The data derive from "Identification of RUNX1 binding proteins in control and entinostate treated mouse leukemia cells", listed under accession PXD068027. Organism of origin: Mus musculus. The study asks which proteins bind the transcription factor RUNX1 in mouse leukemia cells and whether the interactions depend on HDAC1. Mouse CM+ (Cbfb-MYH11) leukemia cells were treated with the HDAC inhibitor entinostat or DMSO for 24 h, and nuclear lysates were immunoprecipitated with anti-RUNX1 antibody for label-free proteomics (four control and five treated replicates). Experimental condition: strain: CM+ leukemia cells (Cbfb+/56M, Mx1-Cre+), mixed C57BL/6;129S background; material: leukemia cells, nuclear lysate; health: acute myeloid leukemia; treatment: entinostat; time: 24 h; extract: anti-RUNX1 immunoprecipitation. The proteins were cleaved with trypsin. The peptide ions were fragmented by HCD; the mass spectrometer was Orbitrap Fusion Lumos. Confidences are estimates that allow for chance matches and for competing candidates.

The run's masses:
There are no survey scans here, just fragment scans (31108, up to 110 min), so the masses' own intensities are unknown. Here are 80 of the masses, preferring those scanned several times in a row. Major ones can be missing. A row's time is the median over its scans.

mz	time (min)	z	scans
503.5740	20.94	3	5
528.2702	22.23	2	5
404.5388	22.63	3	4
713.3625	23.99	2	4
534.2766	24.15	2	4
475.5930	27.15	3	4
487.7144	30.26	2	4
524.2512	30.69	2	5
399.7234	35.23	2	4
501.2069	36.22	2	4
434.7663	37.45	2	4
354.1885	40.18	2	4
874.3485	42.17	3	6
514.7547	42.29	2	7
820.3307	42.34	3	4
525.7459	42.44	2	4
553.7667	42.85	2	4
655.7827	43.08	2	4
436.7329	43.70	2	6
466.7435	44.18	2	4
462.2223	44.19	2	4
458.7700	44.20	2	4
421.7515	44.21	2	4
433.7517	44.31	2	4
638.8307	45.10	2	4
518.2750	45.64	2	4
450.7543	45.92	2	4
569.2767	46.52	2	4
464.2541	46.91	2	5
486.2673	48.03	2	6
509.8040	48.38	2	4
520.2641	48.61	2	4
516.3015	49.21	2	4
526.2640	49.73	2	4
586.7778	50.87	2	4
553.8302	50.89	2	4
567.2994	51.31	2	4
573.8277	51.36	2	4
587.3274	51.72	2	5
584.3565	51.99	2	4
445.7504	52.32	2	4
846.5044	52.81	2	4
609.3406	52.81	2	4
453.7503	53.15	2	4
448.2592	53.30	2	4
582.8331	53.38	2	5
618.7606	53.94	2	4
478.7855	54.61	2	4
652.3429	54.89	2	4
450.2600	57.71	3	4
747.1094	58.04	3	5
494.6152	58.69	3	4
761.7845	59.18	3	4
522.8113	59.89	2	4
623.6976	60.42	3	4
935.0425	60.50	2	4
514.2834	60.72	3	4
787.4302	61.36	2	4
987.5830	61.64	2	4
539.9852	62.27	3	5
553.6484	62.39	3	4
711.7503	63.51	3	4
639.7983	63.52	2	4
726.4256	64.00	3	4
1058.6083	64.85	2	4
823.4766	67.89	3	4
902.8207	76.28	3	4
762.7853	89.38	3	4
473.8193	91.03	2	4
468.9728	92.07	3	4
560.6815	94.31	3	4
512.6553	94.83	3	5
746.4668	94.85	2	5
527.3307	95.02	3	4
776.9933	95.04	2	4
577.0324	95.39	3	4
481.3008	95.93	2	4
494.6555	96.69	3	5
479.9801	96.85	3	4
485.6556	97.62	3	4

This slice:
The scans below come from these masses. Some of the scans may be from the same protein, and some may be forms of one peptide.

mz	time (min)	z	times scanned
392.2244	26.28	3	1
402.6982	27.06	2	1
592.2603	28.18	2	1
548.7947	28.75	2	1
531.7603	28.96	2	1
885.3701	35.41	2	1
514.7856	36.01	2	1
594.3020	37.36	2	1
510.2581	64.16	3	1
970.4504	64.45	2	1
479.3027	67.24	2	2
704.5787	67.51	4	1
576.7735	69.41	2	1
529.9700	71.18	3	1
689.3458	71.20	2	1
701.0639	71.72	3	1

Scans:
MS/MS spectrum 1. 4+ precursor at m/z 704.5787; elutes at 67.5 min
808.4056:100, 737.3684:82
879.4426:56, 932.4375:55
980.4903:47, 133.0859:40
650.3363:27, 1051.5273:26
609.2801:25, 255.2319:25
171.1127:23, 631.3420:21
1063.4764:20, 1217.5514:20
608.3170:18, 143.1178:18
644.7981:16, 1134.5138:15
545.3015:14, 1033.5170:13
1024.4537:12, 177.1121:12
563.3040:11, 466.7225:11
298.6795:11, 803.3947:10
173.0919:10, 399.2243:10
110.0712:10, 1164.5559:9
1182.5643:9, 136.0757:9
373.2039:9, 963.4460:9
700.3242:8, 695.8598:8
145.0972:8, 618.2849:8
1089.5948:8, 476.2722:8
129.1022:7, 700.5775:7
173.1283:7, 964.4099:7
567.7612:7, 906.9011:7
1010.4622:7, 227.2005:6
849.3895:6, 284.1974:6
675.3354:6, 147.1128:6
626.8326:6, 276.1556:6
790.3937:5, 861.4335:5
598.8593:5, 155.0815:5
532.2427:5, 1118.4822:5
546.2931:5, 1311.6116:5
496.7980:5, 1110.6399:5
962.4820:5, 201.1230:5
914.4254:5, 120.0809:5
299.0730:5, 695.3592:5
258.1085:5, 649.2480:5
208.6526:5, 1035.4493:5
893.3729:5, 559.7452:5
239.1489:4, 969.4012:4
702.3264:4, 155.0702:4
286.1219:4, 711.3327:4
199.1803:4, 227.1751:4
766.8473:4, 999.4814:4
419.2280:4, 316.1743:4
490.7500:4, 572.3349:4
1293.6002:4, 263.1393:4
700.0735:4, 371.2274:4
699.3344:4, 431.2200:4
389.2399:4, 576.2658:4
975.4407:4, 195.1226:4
Peptide call: EKLC[+45.9877]YVALDFEQEM[+15.9949]ATAASSSSLEK as its M+3 isotope
Confidence: probable
From: Actin, cytoplasmic 2 (Actg1, P63260) (or a close relative)
Assigned peaks: {"120.08": "imm. F", "129.10": "y1-H2O", "136.08": "imm. Y", "143.12": "internal VA-CO", "145.10": "internal AT-CO", "147.11": "y1", "155.08": "internal AT-H2O", "171.11": "internal VA", "173.09": "internal AT", "173.13": "internal SL-CO", "177.11": "b3-H2O(2+)", "195.12": "y3(2+)", "201.12": "internal SL", "258.11": "internal EQ", "263.14": "internal YV", "276.16": "y2", "284.20": "internal VAL", "371.23": "b3", "389.24": "y3", "399.22": "internal VALD", "431.22": "y9-H2O(2+)", "476.27": "y4", "490.75": "y10(2+)", "563.30": "y5", "650.34": "y6", "737.37": "y7", "790.39": "y8-H2O", "808.41": "y8", "861.43": "y9-H2O", "879.44": "y9", "962.48": "y10-H2O", "980.49": "y10", "1033.52": "y11-H2O", "1051.53": "y11"}

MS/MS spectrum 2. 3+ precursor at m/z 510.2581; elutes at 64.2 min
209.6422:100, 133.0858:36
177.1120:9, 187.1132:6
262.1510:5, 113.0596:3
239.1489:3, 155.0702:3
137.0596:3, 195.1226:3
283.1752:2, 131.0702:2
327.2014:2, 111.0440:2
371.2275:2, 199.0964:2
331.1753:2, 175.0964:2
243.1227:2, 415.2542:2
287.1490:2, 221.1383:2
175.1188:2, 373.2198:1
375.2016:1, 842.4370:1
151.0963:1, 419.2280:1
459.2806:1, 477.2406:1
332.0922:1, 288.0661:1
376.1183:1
Peptide call: ESQTIQSTLEQHK
Confidence: possible
From: Mast cell carboxypeptidase A (Cpa3, P15089), if the peptide is right
Assigned peaks: {"477.24": "y8-NH3(2+)", "842.44": "y7"}

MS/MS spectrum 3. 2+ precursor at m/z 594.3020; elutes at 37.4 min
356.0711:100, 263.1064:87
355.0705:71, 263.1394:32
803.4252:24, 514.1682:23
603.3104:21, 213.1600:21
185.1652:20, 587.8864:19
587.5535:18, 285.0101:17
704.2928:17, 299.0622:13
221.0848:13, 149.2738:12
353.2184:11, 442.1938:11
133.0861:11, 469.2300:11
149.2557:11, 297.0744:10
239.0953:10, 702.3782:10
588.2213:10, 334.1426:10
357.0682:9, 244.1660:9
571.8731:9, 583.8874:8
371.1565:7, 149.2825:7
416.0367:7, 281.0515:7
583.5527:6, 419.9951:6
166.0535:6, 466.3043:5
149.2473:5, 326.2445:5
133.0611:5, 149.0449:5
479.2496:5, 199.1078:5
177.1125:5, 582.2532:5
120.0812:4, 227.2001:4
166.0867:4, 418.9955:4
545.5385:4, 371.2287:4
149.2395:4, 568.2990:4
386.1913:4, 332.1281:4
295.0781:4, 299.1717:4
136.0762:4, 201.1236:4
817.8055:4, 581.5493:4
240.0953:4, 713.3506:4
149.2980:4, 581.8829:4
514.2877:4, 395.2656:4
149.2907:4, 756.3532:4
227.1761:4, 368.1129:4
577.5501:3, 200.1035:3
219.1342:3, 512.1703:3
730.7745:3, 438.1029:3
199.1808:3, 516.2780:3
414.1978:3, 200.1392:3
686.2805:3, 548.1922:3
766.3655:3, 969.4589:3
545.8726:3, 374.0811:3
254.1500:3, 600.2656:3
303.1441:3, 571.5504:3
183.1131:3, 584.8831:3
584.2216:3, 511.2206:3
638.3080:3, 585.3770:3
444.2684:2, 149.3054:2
Peptide call: VIISAPSADAPM(+15.99)
Confidence: confident
From: Glyceraldehyde-3-phosphate dehydrogenase (Gapdh, P16858)
Assigned peaks: {"166.05": "y1", "185.17": "a2", "199.11": "y2-CH4SO", "213.16": "b2", "263.11": "y2", "326.24": "b3", "334.14": "y3", "395.27": "b4-H2O", "466.30": "b5-H2O", "686.28": "y7-H2O", "704.29": "y7"}

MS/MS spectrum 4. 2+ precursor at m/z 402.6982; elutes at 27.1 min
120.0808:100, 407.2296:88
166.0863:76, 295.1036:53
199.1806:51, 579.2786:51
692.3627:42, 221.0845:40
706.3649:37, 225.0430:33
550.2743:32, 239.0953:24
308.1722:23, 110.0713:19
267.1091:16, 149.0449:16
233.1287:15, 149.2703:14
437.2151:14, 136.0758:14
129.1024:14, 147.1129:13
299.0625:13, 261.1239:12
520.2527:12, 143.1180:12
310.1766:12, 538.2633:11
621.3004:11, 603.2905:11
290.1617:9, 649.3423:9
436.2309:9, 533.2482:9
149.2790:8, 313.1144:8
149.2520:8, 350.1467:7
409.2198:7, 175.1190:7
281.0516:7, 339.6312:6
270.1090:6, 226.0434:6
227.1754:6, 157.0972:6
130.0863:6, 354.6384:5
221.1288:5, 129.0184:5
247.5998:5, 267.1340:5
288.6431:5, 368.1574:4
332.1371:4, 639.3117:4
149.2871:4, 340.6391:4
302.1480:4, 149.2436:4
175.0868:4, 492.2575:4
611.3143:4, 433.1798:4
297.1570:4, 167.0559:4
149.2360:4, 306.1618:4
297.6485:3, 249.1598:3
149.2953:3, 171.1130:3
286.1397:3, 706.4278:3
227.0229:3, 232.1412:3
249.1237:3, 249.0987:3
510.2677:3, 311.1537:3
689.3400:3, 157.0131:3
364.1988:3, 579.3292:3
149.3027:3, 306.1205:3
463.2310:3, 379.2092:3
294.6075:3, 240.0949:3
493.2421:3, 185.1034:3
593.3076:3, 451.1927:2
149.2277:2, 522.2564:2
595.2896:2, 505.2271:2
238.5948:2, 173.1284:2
Peptide call: GIHETTF
Confidence: probable
From: Actin, cytoplasmic 2 (Actg1, P63260) (or a close relative)
Assigned peaks: {"110.07": "imm. H", "120.08": "imm. F", "143.12": "a2", "166.09": "y1", "171.11": "b2", "249.12": "y2-H2O", "267.13": "y2", "290.16": "b3-H2O", "308.17": "b3", "311.15": "b6-H2O(2+)", "350.15": "internal HET-H2O", "368.16": "internal HET", "409.22": "a4", "437.22": "b4", "510.27": "a5", "520.25": "b5-H2O", "538.26": "b5", "611.31": "a6", "621.30": "b6-H2O", "639.31": "b6"}

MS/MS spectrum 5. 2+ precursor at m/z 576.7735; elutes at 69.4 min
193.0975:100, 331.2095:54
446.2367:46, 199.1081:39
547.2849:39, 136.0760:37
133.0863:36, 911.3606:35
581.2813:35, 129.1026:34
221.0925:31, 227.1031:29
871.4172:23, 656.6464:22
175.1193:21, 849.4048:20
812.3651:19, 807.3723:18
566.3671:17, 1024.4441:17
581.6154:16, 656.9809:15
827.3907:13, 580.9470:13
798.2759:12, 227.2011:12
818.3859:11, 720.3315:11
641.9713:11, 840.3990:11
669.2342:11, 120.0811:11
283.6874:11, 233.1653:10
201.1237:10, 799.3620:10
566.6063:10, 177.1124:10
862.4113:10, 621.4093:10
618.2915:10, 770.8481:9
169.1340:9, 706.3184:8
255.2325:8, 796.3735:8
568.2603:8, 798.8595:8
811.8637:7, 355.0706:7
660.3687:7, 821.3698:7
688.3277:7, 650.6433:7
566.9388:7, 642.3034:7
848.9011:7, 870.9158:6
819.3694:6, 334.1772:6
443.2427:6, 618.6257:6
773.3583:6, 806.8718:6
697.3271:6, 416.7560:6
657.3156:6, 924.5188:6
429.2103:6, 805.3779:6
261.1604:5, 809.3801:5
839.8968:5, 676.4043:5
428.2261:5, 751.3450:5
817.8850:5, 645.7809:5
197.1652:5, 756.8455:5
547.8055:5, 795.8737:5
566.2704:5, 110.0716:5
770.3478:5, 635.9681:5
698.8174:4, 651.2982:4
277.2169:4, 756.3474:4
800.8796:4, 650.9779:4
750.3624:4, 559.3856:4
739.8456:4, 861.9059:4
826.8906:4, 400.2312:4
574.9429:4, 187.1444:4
Peptide call: KLLESEEC[+45.9877]R
Confidence: probable
From: Keratin, type II cytoskeletal 71 (Krt71, Q9R0H5) (or a close relative), a common contaminant
Assigned peaks: {"175.12": "y1", "568.26": "parent-NH3(2+)", "669.23": "y5", "798.28": "y6", "911.36": "y7", "1024.44": "y8"}

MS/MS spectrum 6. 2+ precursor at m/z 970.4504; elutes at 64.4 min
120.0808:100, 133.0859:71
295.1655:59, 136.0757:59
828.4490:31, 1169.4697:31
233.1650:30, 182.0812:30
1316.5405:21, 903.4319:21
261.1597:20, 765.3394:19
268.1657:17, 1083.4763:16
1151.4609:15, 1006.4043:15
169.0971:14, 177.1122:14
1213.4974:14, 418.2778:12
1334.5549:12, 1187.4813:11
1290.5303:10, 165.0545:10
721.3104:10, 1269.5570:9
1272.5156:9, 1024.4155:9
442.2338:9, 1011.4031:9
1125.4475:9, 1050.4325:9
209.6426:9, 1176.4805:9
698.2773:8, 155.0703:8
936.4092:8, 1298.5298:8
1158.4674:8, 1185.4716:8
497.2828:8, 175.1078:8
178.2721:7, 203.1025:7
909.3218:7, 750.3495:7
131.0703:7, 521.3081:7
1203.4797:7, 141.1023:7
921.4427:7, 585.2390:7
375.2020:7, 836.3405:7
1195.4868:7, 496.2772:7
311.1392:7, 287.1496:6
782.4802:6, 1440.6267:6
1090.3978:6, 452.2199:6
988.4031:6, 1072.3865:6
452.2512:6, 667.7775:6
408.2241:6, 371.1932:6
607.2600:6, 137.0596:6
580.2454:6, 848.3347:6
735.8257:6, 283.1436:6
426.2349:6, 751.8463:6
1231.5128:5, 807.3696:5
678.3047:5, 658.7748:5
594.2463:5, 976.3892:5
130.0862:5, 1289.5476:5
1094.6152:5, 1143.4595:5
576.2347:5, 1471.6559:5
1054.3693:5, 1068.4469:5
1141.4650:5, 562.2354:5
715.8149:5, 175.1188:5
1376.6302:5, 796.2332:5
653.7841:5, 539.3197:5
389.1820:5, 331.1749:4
Peptide call: no reliable match

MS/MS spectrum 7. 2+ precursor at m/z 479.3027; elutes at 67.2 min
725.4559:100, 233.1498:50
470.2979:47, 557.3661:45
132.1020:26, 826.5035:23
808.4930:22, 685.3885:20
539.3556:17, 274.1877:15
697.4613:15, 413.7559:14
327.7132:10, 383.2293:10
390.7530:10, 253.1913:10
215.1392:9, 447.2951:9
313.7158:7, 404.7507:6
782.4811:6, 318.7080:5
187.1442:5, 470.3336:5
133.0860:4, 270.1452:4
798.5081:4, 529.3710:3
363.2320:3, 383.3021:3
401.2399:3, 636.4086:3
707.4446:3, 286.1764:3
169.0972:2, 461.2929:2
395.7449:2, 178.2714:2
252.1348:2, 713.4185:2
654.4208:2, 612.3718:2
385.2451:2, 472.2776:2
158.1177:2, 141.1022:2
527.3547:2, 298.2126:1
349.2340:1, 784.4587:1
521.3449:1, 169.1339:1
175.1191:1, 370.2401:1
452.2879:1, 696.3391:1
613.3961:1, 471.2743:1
Peptide call: no reliable match

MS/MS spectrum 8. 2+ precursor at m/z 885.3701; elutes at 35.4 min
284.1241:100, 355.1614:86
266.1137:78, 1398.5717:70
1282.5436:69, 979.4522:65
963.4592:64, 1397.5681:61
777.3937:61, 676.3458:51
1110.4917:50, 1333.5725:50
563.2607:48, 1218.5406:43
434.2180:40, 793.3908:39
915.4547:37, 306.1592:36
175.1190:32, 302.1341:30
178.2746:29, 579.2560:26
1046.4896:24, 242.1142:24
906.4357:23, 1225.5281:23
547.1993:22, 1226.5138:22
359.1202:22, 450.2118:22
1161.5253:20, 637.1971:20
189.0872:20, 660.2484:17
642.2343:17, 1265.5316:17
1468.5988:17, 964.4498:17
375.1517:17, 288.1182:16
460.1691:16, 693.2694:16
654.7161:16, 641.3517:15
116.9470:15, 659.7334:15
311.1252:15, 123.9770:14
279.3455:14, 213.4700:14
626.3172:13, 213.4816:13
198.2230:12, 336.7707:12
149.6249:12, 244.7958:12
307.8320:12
Peptide call: (+42.01)-ASTADGDM(+15.99)GETLEQMR
Confidence: confident
From: Lysophospholipid acyltransferase 5 (Lpcat3, Q91V01)
Assigned peaks: {"175.12": "y1", "189.09": "internal ST", "284.12": "b3-H2O", "288.12": "internal TAD", "302.13": "b3", "306.16": "y2", "355.16": "b4-H2O", "359.12": "internal ADGD", "375.15": "internal STAD", "434.22": "y3", "563.26": "y4", "642.23": "b7-H2O", "660.25": "b7", "676.35": "y5", "777.39": "y6", "906.44": "y7", "963.46": "y8", "1046.49": "y9-CH4SO", "1110.49": "y9", "1161.53": "y10-CH4SO", "1218.54": "y11-CH4SO", "1225.53": "y10", "1282.54": "y11", "1333.57": "y12-CH4SO", "1397.57": "y12", "1398.57": "y12 iso1", "1468.60": "y13"}

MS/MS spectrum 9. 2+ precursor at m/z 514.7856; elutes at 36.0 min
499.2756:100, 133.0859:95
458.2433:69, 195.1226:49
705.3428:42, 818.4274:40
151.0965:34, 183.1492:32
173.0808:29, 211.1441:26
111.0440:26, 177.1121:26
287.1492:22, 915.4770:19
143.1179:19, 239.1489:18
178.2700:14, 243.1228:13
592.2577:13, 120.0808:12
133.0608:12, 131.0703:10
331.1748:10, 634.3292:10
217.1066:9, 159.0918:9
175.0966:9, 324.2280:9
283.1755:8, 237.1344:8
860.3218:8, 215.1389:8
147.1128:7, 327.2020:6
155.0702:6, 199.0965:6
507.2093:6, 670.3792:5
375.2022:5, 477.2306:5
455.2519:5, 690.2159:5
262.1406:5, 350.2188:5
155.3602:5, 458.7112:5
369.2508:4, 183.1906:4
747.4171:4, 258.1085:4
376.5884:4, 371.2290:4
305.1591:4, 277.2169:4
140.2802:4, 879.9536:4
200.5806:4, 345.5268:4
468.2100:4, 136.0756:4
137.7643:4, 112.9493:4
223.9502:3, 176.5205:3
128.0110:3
Peptide call: LPLLDTNDK
Confidence: confident
From: Maestro heat-like repeat-containing protein family member 1 (Mroh1, E0CZ22)
Assigned peaks: {"147.11": "y1", "183.15": "a2", "211.14": "b2", "262.14": "y2", "324.23": "b3", "458.24": "y8(2+)", "477.23": "y4", "592.26": "y5", "705.34": "y6", "818.43": "y7", "915.48": "y8"}

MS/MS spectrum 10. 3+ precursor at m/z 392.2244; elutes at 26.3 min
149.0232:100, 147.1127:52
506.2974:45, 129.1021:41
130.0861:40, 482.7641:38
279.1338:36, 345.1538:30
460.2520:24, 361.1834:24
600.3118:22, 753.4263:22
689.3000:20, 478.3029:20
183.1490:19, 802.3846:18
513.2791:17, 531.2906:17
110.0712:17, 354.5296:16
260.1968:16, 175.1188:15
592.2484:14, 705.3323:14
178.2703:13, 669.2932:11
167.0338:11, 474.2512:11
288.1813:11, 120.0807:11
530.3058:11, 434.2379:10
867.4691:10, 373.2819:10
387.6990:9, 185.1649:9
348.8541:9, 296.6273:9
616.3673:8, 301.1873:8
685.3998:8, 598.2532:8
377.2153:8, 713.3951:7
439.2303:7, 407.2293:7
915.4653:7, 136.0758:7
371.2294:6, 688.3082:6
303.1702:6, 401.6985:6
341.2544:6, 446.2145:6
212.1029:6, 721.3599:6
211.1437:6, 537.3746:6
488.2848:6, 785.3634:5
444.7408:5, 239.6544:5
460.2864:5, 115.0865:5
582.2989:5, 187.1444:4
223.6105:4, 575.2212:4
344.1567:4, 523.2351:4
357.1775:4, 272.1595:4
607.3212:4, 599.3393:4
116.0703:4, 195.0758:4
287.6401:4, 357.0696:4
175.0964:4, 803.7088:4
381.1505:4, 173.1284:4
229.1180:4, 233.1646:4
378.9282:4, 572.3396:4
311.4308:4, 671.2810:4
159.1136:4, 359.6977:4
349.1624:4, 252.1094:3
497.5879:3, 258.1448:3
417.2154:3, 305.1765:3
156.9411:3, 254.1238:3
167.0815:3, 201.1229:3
Peptide call: LPPNHQDLLK
Confidence: confident
From: Mast cell carboxypeptidase A (Cpa3, P15089)
Assigned peaks: {"110.07": "imm. H", "129.10": "y1-H2O", "130.09": "y1-NH3", "147.11": "y1", "183.15": "a2", "187.14": "y3(2+)", "211.14": "b2", "260.20": "y2", "349.16": "internal PNH", "354.53": "y9(3+)", "357.18": "internal QDL", "373.28": "y3", "377.22": "y6(2+)", "381.15": "internal HQD", "401.70": "b7(2+)", "434.24": "y7(2+)", "446.21": "internal PPNH", "474.25": "y8-NH3(2+)", "482.76": "y8(2+)", "531.29": "y9(2+)", "592.25": "internal PNHQD", "599.34": "y5-NH3", "616.37": "y5", "689.30": "internal PPNHQD", "705.33": "internal PNHQDL", "753.43": "y6", "785.36": "b7-NH3", "802.38": "b7", "867.47": "y7", "915.47": "b8"}

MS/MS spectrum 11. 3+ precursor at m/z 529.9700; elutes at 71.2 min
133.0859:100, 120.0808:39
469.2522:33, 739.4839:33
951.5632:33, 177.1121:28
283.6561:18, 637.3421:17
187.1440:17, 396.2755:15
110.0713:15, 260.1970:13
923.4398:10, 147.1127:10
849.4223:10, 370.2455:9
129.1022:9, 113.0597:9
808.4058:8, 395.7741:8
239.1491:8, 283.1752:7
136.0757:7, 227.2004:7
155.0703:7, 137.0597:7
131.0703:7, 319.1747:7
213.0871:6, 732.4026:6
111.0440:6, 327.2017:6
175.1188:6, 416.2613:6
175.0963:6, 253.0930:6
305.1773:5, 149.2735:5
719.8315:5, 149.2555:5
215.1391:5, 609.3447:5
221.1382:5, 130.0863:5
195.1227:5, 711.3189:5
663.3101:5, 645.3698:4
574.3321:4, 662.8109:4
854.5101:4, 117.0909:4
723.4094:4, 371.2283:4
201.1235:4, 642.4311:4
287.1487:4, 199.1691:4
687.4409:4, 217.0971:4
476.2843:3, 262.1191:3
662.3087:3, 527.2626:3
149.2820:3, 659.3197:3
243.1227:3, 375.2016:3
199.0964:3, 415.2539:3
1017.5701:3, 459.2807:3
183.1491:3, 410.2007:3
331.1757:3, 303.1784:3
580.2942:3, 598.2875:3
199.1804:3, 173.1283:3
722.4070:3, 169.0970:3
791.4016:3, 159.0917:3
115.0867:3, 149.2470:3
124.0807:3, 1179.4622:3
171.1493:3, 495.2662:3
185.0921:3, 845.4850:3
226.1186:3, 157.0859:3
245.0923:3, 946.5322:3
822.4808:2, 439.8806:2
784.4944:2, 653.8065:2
Peptide call: SRPQPAPDPLLLQR
Confidence: confident
From: Fermitin family homolog 3 (Fermt3, Q8K1B8)
Assigned peaks: {"175.12": "y1", "283.66": "b5(2+)", "303.18": "y2", "319.17": "b6(2+)", "370.25": "y6(2+)", "416.26": "y3", "469.25": "b4", "476.28": "y8(2+)", "609.34": "a6", "637.34": "b6", "642.43": "y5", "739.48": "y6", "849.42": "b8", "854.51": "y7", "951.56": "y8"}

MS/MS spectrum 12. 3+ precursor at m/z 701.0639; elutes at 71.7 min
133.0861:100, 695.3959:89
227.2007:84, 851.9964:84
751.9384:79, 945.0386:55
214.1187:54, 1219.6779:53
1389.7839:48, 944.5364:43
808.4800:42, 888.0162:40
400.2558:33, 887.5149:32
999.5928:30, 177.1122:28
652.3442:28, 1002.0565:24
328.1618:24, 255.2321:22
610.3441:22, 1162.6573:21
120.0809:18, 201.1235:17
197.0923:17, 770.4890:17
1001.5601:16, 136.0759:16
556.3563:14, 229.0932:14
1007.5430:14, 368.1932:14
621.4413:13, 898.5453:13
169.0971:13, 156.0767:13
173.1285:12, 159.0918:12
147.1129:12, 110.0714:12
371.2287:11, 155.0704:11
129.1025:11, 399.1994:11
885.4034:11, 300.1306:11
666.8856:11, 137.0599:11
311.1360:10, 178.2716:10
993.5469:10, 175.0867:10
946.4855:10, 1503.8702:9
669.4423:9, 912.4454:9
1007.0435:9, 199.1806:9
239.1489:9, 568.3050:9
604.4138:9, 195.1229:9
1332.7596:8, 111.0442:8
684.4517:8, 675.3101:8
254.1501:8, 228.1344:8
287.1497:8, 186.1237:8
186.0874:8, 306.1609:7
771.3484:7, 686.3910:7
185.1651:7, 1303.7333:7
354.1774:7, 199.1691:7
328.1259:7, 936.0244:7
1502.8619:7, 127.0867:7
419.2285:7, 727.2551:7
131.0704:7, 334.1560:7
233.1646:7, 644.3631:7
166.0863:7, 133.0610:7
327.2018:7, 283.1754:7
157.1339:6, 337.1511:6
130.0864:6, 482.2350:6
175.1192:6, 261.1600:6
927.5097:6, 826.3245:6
Peptide call: VNNASLIGLGYTQTLRPGVK
Confidence: confident
From: Non-selective voltage-gated ion channel VDAC3 (Vdac3, Q60931)
Assigned peaks: {"129.10": "y1-H2O", "130.09": "y1-NH3", "136.08": "imm. Y", "147.11": "y1", "173.13": "internal SL-CO", "186.09": "internal NA", "186.12": "a2", "197.09": "b2-NH3", "201.12": "internal SL", "214.12": "b2", "228.13": "internal GLG", "229.09": "internal NN", "254.15": "internal PGV", "300.13": "internal NNA", "311.14": "b3-NH3", "328.16": "b3", "371.23": "internal SLIG", "399.20": "b4", "400.26": "y4", "556.36": "y5", "610.34": "y11(2+)", "666.89": "y12(2+)", "669.44": "y6", "686.39": "y13-H2O(2+)", "695.40": "y13(2+)", "751.94": "y14(2+)", "770.49": "y7", "808.48": "y15(2+)", "852.00": "y16(2+)", "887.51": "y17(2+)", "888.02": "y17(2+) iso1", "898.55": "y8", "936.02": "y18-NH3(2+)", "944.54": "y18(2+)", "945.04": "y18(2+) iso1", "999.59": "y9", "1001.56": "y19(2+)", "1002.06": "y19(2+) iso1", "1162.66": "y10", "1219.68": "y11", "1332.76": "y12", "1389.78": "y13", "1502.86": "y14", "1503.87": "y14 iso1"}

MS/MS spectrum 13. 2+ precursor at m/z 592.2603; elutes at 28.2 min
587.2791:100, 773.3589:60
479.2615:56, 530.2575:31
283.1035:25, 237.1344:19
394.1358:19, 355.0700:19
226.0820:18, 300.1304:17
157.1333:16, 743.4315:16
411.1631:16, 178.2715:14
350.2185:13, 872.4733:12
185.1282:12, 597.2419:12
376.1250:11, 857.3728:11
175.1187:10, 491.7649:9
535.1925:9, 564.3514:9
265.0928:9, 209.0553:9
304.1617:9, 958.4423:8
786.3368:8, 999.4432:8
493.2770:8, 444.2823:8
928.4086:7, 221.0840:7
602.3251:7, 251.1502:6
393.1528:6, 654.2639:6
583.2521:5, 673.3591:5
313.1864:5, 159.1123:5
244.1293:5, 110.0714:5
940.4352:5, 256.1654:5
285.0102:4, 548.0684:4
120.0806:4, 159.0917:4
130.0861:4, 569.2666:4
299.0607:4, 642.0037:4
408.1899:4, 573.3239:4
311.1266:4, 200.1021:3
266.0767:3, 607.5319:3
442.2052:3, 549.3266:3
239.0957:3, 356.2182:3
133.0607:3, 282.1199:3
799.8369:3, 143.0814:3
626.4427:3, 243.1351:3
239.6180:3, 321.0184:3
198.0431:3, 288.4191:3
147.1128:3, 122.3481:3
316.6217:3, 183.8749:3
Peptide call: (-17.03)-QNGQWGPEER
Confidence: confident
From: Galectin-9 (Lgals9, O08573)
Assigned peaks: {"159.09": "imm. W", "175.12": "y1", "209.06": "b2-NH3", "226.08": "b2", "265.09": "b3-H2O", "266.08": "b3-NH3", "283.10": "b3", "300.13": "internal NGQ", "304.16": "y2", "393.15": "b4-H2O", "394.14": "b4-NH3", "411.16": "b4", "442.21": "y7-H2O(2+)", "530.26": "y4", "569.27": "y5-H2O", "583.25": "parent-H2O(2+)", "587.28": "y5", "597.24": "b5", "654.26": "b6", "773.36": "y6", "940.44": "y8-H2O", "958.44": "y8"}

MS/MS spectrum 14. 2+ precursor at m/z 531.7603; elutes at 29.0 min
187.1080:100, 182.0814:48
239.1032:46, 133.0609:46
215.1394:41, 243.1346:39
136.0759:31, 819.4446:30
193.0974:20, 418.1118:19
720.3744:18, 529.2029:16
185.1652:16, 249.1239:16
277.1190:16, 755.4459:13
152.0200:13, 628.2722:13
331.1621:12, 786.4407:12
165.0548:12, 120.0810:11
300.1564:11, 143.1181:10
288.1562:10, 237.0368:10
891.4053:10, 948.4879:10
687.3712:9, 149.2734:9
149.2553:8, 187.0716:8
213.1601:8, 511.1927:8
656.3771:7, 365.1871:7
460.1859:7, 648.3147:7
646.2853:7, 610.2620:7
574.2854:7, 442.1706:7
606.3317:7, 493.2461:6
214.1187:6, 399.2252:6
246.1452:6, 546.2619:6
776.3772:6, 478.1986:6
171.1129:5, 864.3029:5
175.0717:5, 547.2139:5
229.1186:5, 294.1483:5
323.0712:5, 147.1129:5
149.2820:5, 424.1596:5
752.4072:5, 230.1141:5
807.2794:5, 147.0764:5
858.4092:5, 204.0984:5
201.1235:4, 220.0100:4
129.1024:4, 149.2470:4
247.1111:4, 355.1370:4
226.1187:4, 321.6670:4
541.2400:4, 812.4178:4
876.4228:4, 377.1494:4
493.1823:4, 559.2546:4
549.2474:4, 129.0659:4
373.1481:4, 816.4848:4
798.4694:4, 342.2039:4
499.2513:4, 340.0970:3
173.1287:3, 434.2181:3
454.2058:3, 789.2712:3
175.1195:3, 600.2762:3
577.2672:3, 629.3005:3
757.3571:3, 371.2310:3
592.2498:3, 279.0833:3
Peptide call: ADIVM(+15.99)TQTPA
Confidence: confident
Assigned peaks: {"187.07": "b2", "187.11": "y2", "288.16": "y3", "300.16": "b3", "371.23": "a4", "399.23": "b4", "499.25": "y5-H2O", "546.26": "b5", "629.30": "b6-H2O", "646.29": "y6-H2O", "757.36": "b7-H2O", "812.42": "b8-CH4SO", "858.41": "b8-H2O", "876.42": "b8"}

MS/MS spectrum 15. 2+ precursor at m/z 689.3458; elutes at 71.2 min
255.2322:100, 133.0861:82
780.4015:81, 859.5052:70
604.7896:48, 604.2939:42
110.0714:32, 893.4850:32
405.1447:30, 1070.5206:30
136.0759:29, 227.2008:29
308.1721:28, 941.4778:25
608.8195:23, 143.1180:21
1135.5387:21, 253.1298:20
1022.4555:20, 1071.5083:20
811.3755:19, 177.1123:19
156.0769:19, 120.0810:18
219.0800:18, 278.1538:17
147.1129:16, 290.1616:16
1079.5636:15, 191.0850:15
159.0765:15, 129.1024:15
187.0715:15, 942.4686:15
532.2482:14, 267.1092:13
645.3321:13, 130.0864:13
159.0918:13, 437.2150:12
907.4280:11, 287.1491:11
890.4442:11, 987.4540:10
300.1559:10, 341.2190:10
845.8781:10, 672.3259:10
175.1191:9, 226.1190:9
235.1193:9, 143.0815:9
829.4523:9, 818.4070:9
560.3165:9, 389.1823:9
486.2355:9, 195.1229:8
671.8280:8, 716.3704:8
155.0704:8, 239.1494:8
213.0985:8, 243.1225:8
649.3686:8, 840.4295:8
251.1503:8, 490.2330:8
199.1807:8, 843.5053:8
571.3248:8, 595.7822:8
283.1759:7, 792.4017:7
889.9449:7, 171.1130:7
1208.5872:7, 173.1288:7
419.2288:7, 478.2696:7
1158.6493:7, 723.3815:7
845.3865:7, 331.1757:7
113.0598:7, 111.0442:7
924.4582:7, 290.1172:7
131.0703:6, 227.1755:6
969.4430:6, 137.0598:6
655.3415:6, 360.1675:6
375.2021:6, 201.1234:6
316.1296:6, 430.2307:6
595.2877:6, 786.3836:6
Compared with scan 4, this peptide measures about 573.30 Da heavier. The peaks in common include scan 4's b2, b3 and b4. Shifted by that mass: scan 4's y2 to 840.43 (y7 here).
Peptide call: GIHETTFNSIMK
Confidence: confident
From: Actin, cytoplasmic 2 (Actg1, P63260) (or a close relative)
Assigned peaks: {"110.07": "imm. H", "120.08": "imm. F", "129.10": "y1-H2O", "130.09": "y1-NH3", "143.12": "a2", "147.11": "y1", "171.11": "b2", "278.15": "y2", "290.16": "b3-H2O", "308.17": "b3", "437.22": "b4", "478.27": "y4", "595.29": "y10-H2O(2+)", "595.78": "y10-NH3(2+)", "604.29": "y10(2+)", "786.38": "b7", "840.43": "y7", "924.46": "y8-NH3", "941.48": "y8", "969.44": "b9-H2O", "987.45": "b9", "1070.52": "y9"}

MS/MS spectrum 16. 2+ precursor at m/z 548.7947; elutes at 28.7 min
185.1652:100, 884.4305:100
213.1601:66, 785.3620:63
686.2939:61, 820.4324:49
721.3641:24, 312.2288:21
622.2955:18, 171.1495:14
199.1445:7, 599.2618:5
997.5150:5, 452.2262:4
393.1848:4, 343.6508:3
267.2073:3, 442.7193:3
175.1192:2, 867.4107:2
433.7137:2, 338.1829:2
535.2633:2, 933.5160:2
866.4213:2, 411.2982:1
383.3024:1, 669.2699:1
Peptide call: VIVVSM(+15.99)NYR
Confidence: confident
From: Cholinesterase (Bche, Q03311)
Assigned peaks: {"171.15": "internal VV-CO", "175.12": "y1", "185.17": "a2", "199.14": "internal VV", "213.16": "b2", "312.23": "b3", "338.18": "y2", "343.65": "y5(2+)", "383.30": "a4", "393.18": "y6(2+)", "411.30": "b4", "433.71": "y7-H2O(2+)", "442.72": "y7(2+)", "452.23": "y3", "535.26": "y4-CH4SO", "599.26": "y4", "622.30": "y5-CH4SO", "669.27": "y5-NH3", "686.29": "y5", "721.36": "y6-CH4SO", "785.36": "y6", "820.43": "y7-CH4SO", "866.42": "y7-H2O", "867.41": "y7-NH3", "884.43": "y7", "933.52": "y8-CH4SO", "997.52": "y8"}

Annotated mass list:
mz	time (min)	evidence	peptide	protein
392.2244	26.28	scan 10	LPPNHQDLLK	Cpa3
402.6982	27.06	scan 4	GIHETTF	Actg1 (or a close relative)
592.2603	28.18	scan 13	(-17.03)-QNGQWGPEER	Lgals9
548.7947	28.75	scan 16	VIVVSM(+15.99)NYR	Bche
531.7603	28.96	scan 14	ADIVM(+15.99)TQTPA	-
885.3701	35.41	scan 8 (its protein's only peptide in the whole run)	(+42.01)-ASTADGDM(+15.99)GETLEQMR	Lpcat3 (rests on one peptide)
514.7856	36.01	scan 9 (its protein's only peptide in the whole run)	LPLLDTNDK	Mroh1 (rests on one peptide)
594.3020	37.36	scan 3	VIISAPSADAPM(+15.99)	Gapdh
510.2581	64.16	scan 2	ESQTIQSTLEQHK (uncertain)	Cpa3, if the peptide is right
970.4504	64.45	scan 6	unknown	-
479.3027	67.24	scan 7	unknown	-
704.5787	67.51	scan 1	EKLC[+45.9877]YVALDFEQEM[+15.9949]ATAASSSSLEK as its M+3 isotope	Actg1 (or a close relative)
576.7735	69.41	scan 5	KLLESEEC[+45.9877]R	Krt71 (or a close relative), a contaminant
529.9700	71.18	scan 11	SRPQPAPDPLLLQR	Fermt3
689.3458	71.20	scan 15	GIHETTFNSIMK	Actg1 (or a close relative)
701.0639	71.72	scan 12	VNNASLIGLGYTQTLRPGVK	Vdac3

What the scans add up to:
- Scans 1, 4 and 15: 3 peptides of Actin, cytoplasmic 2 (Actg1, P63260). These scans cover residues 214-238 and 273-284 of its 375 residues. Each could also come from a close relative.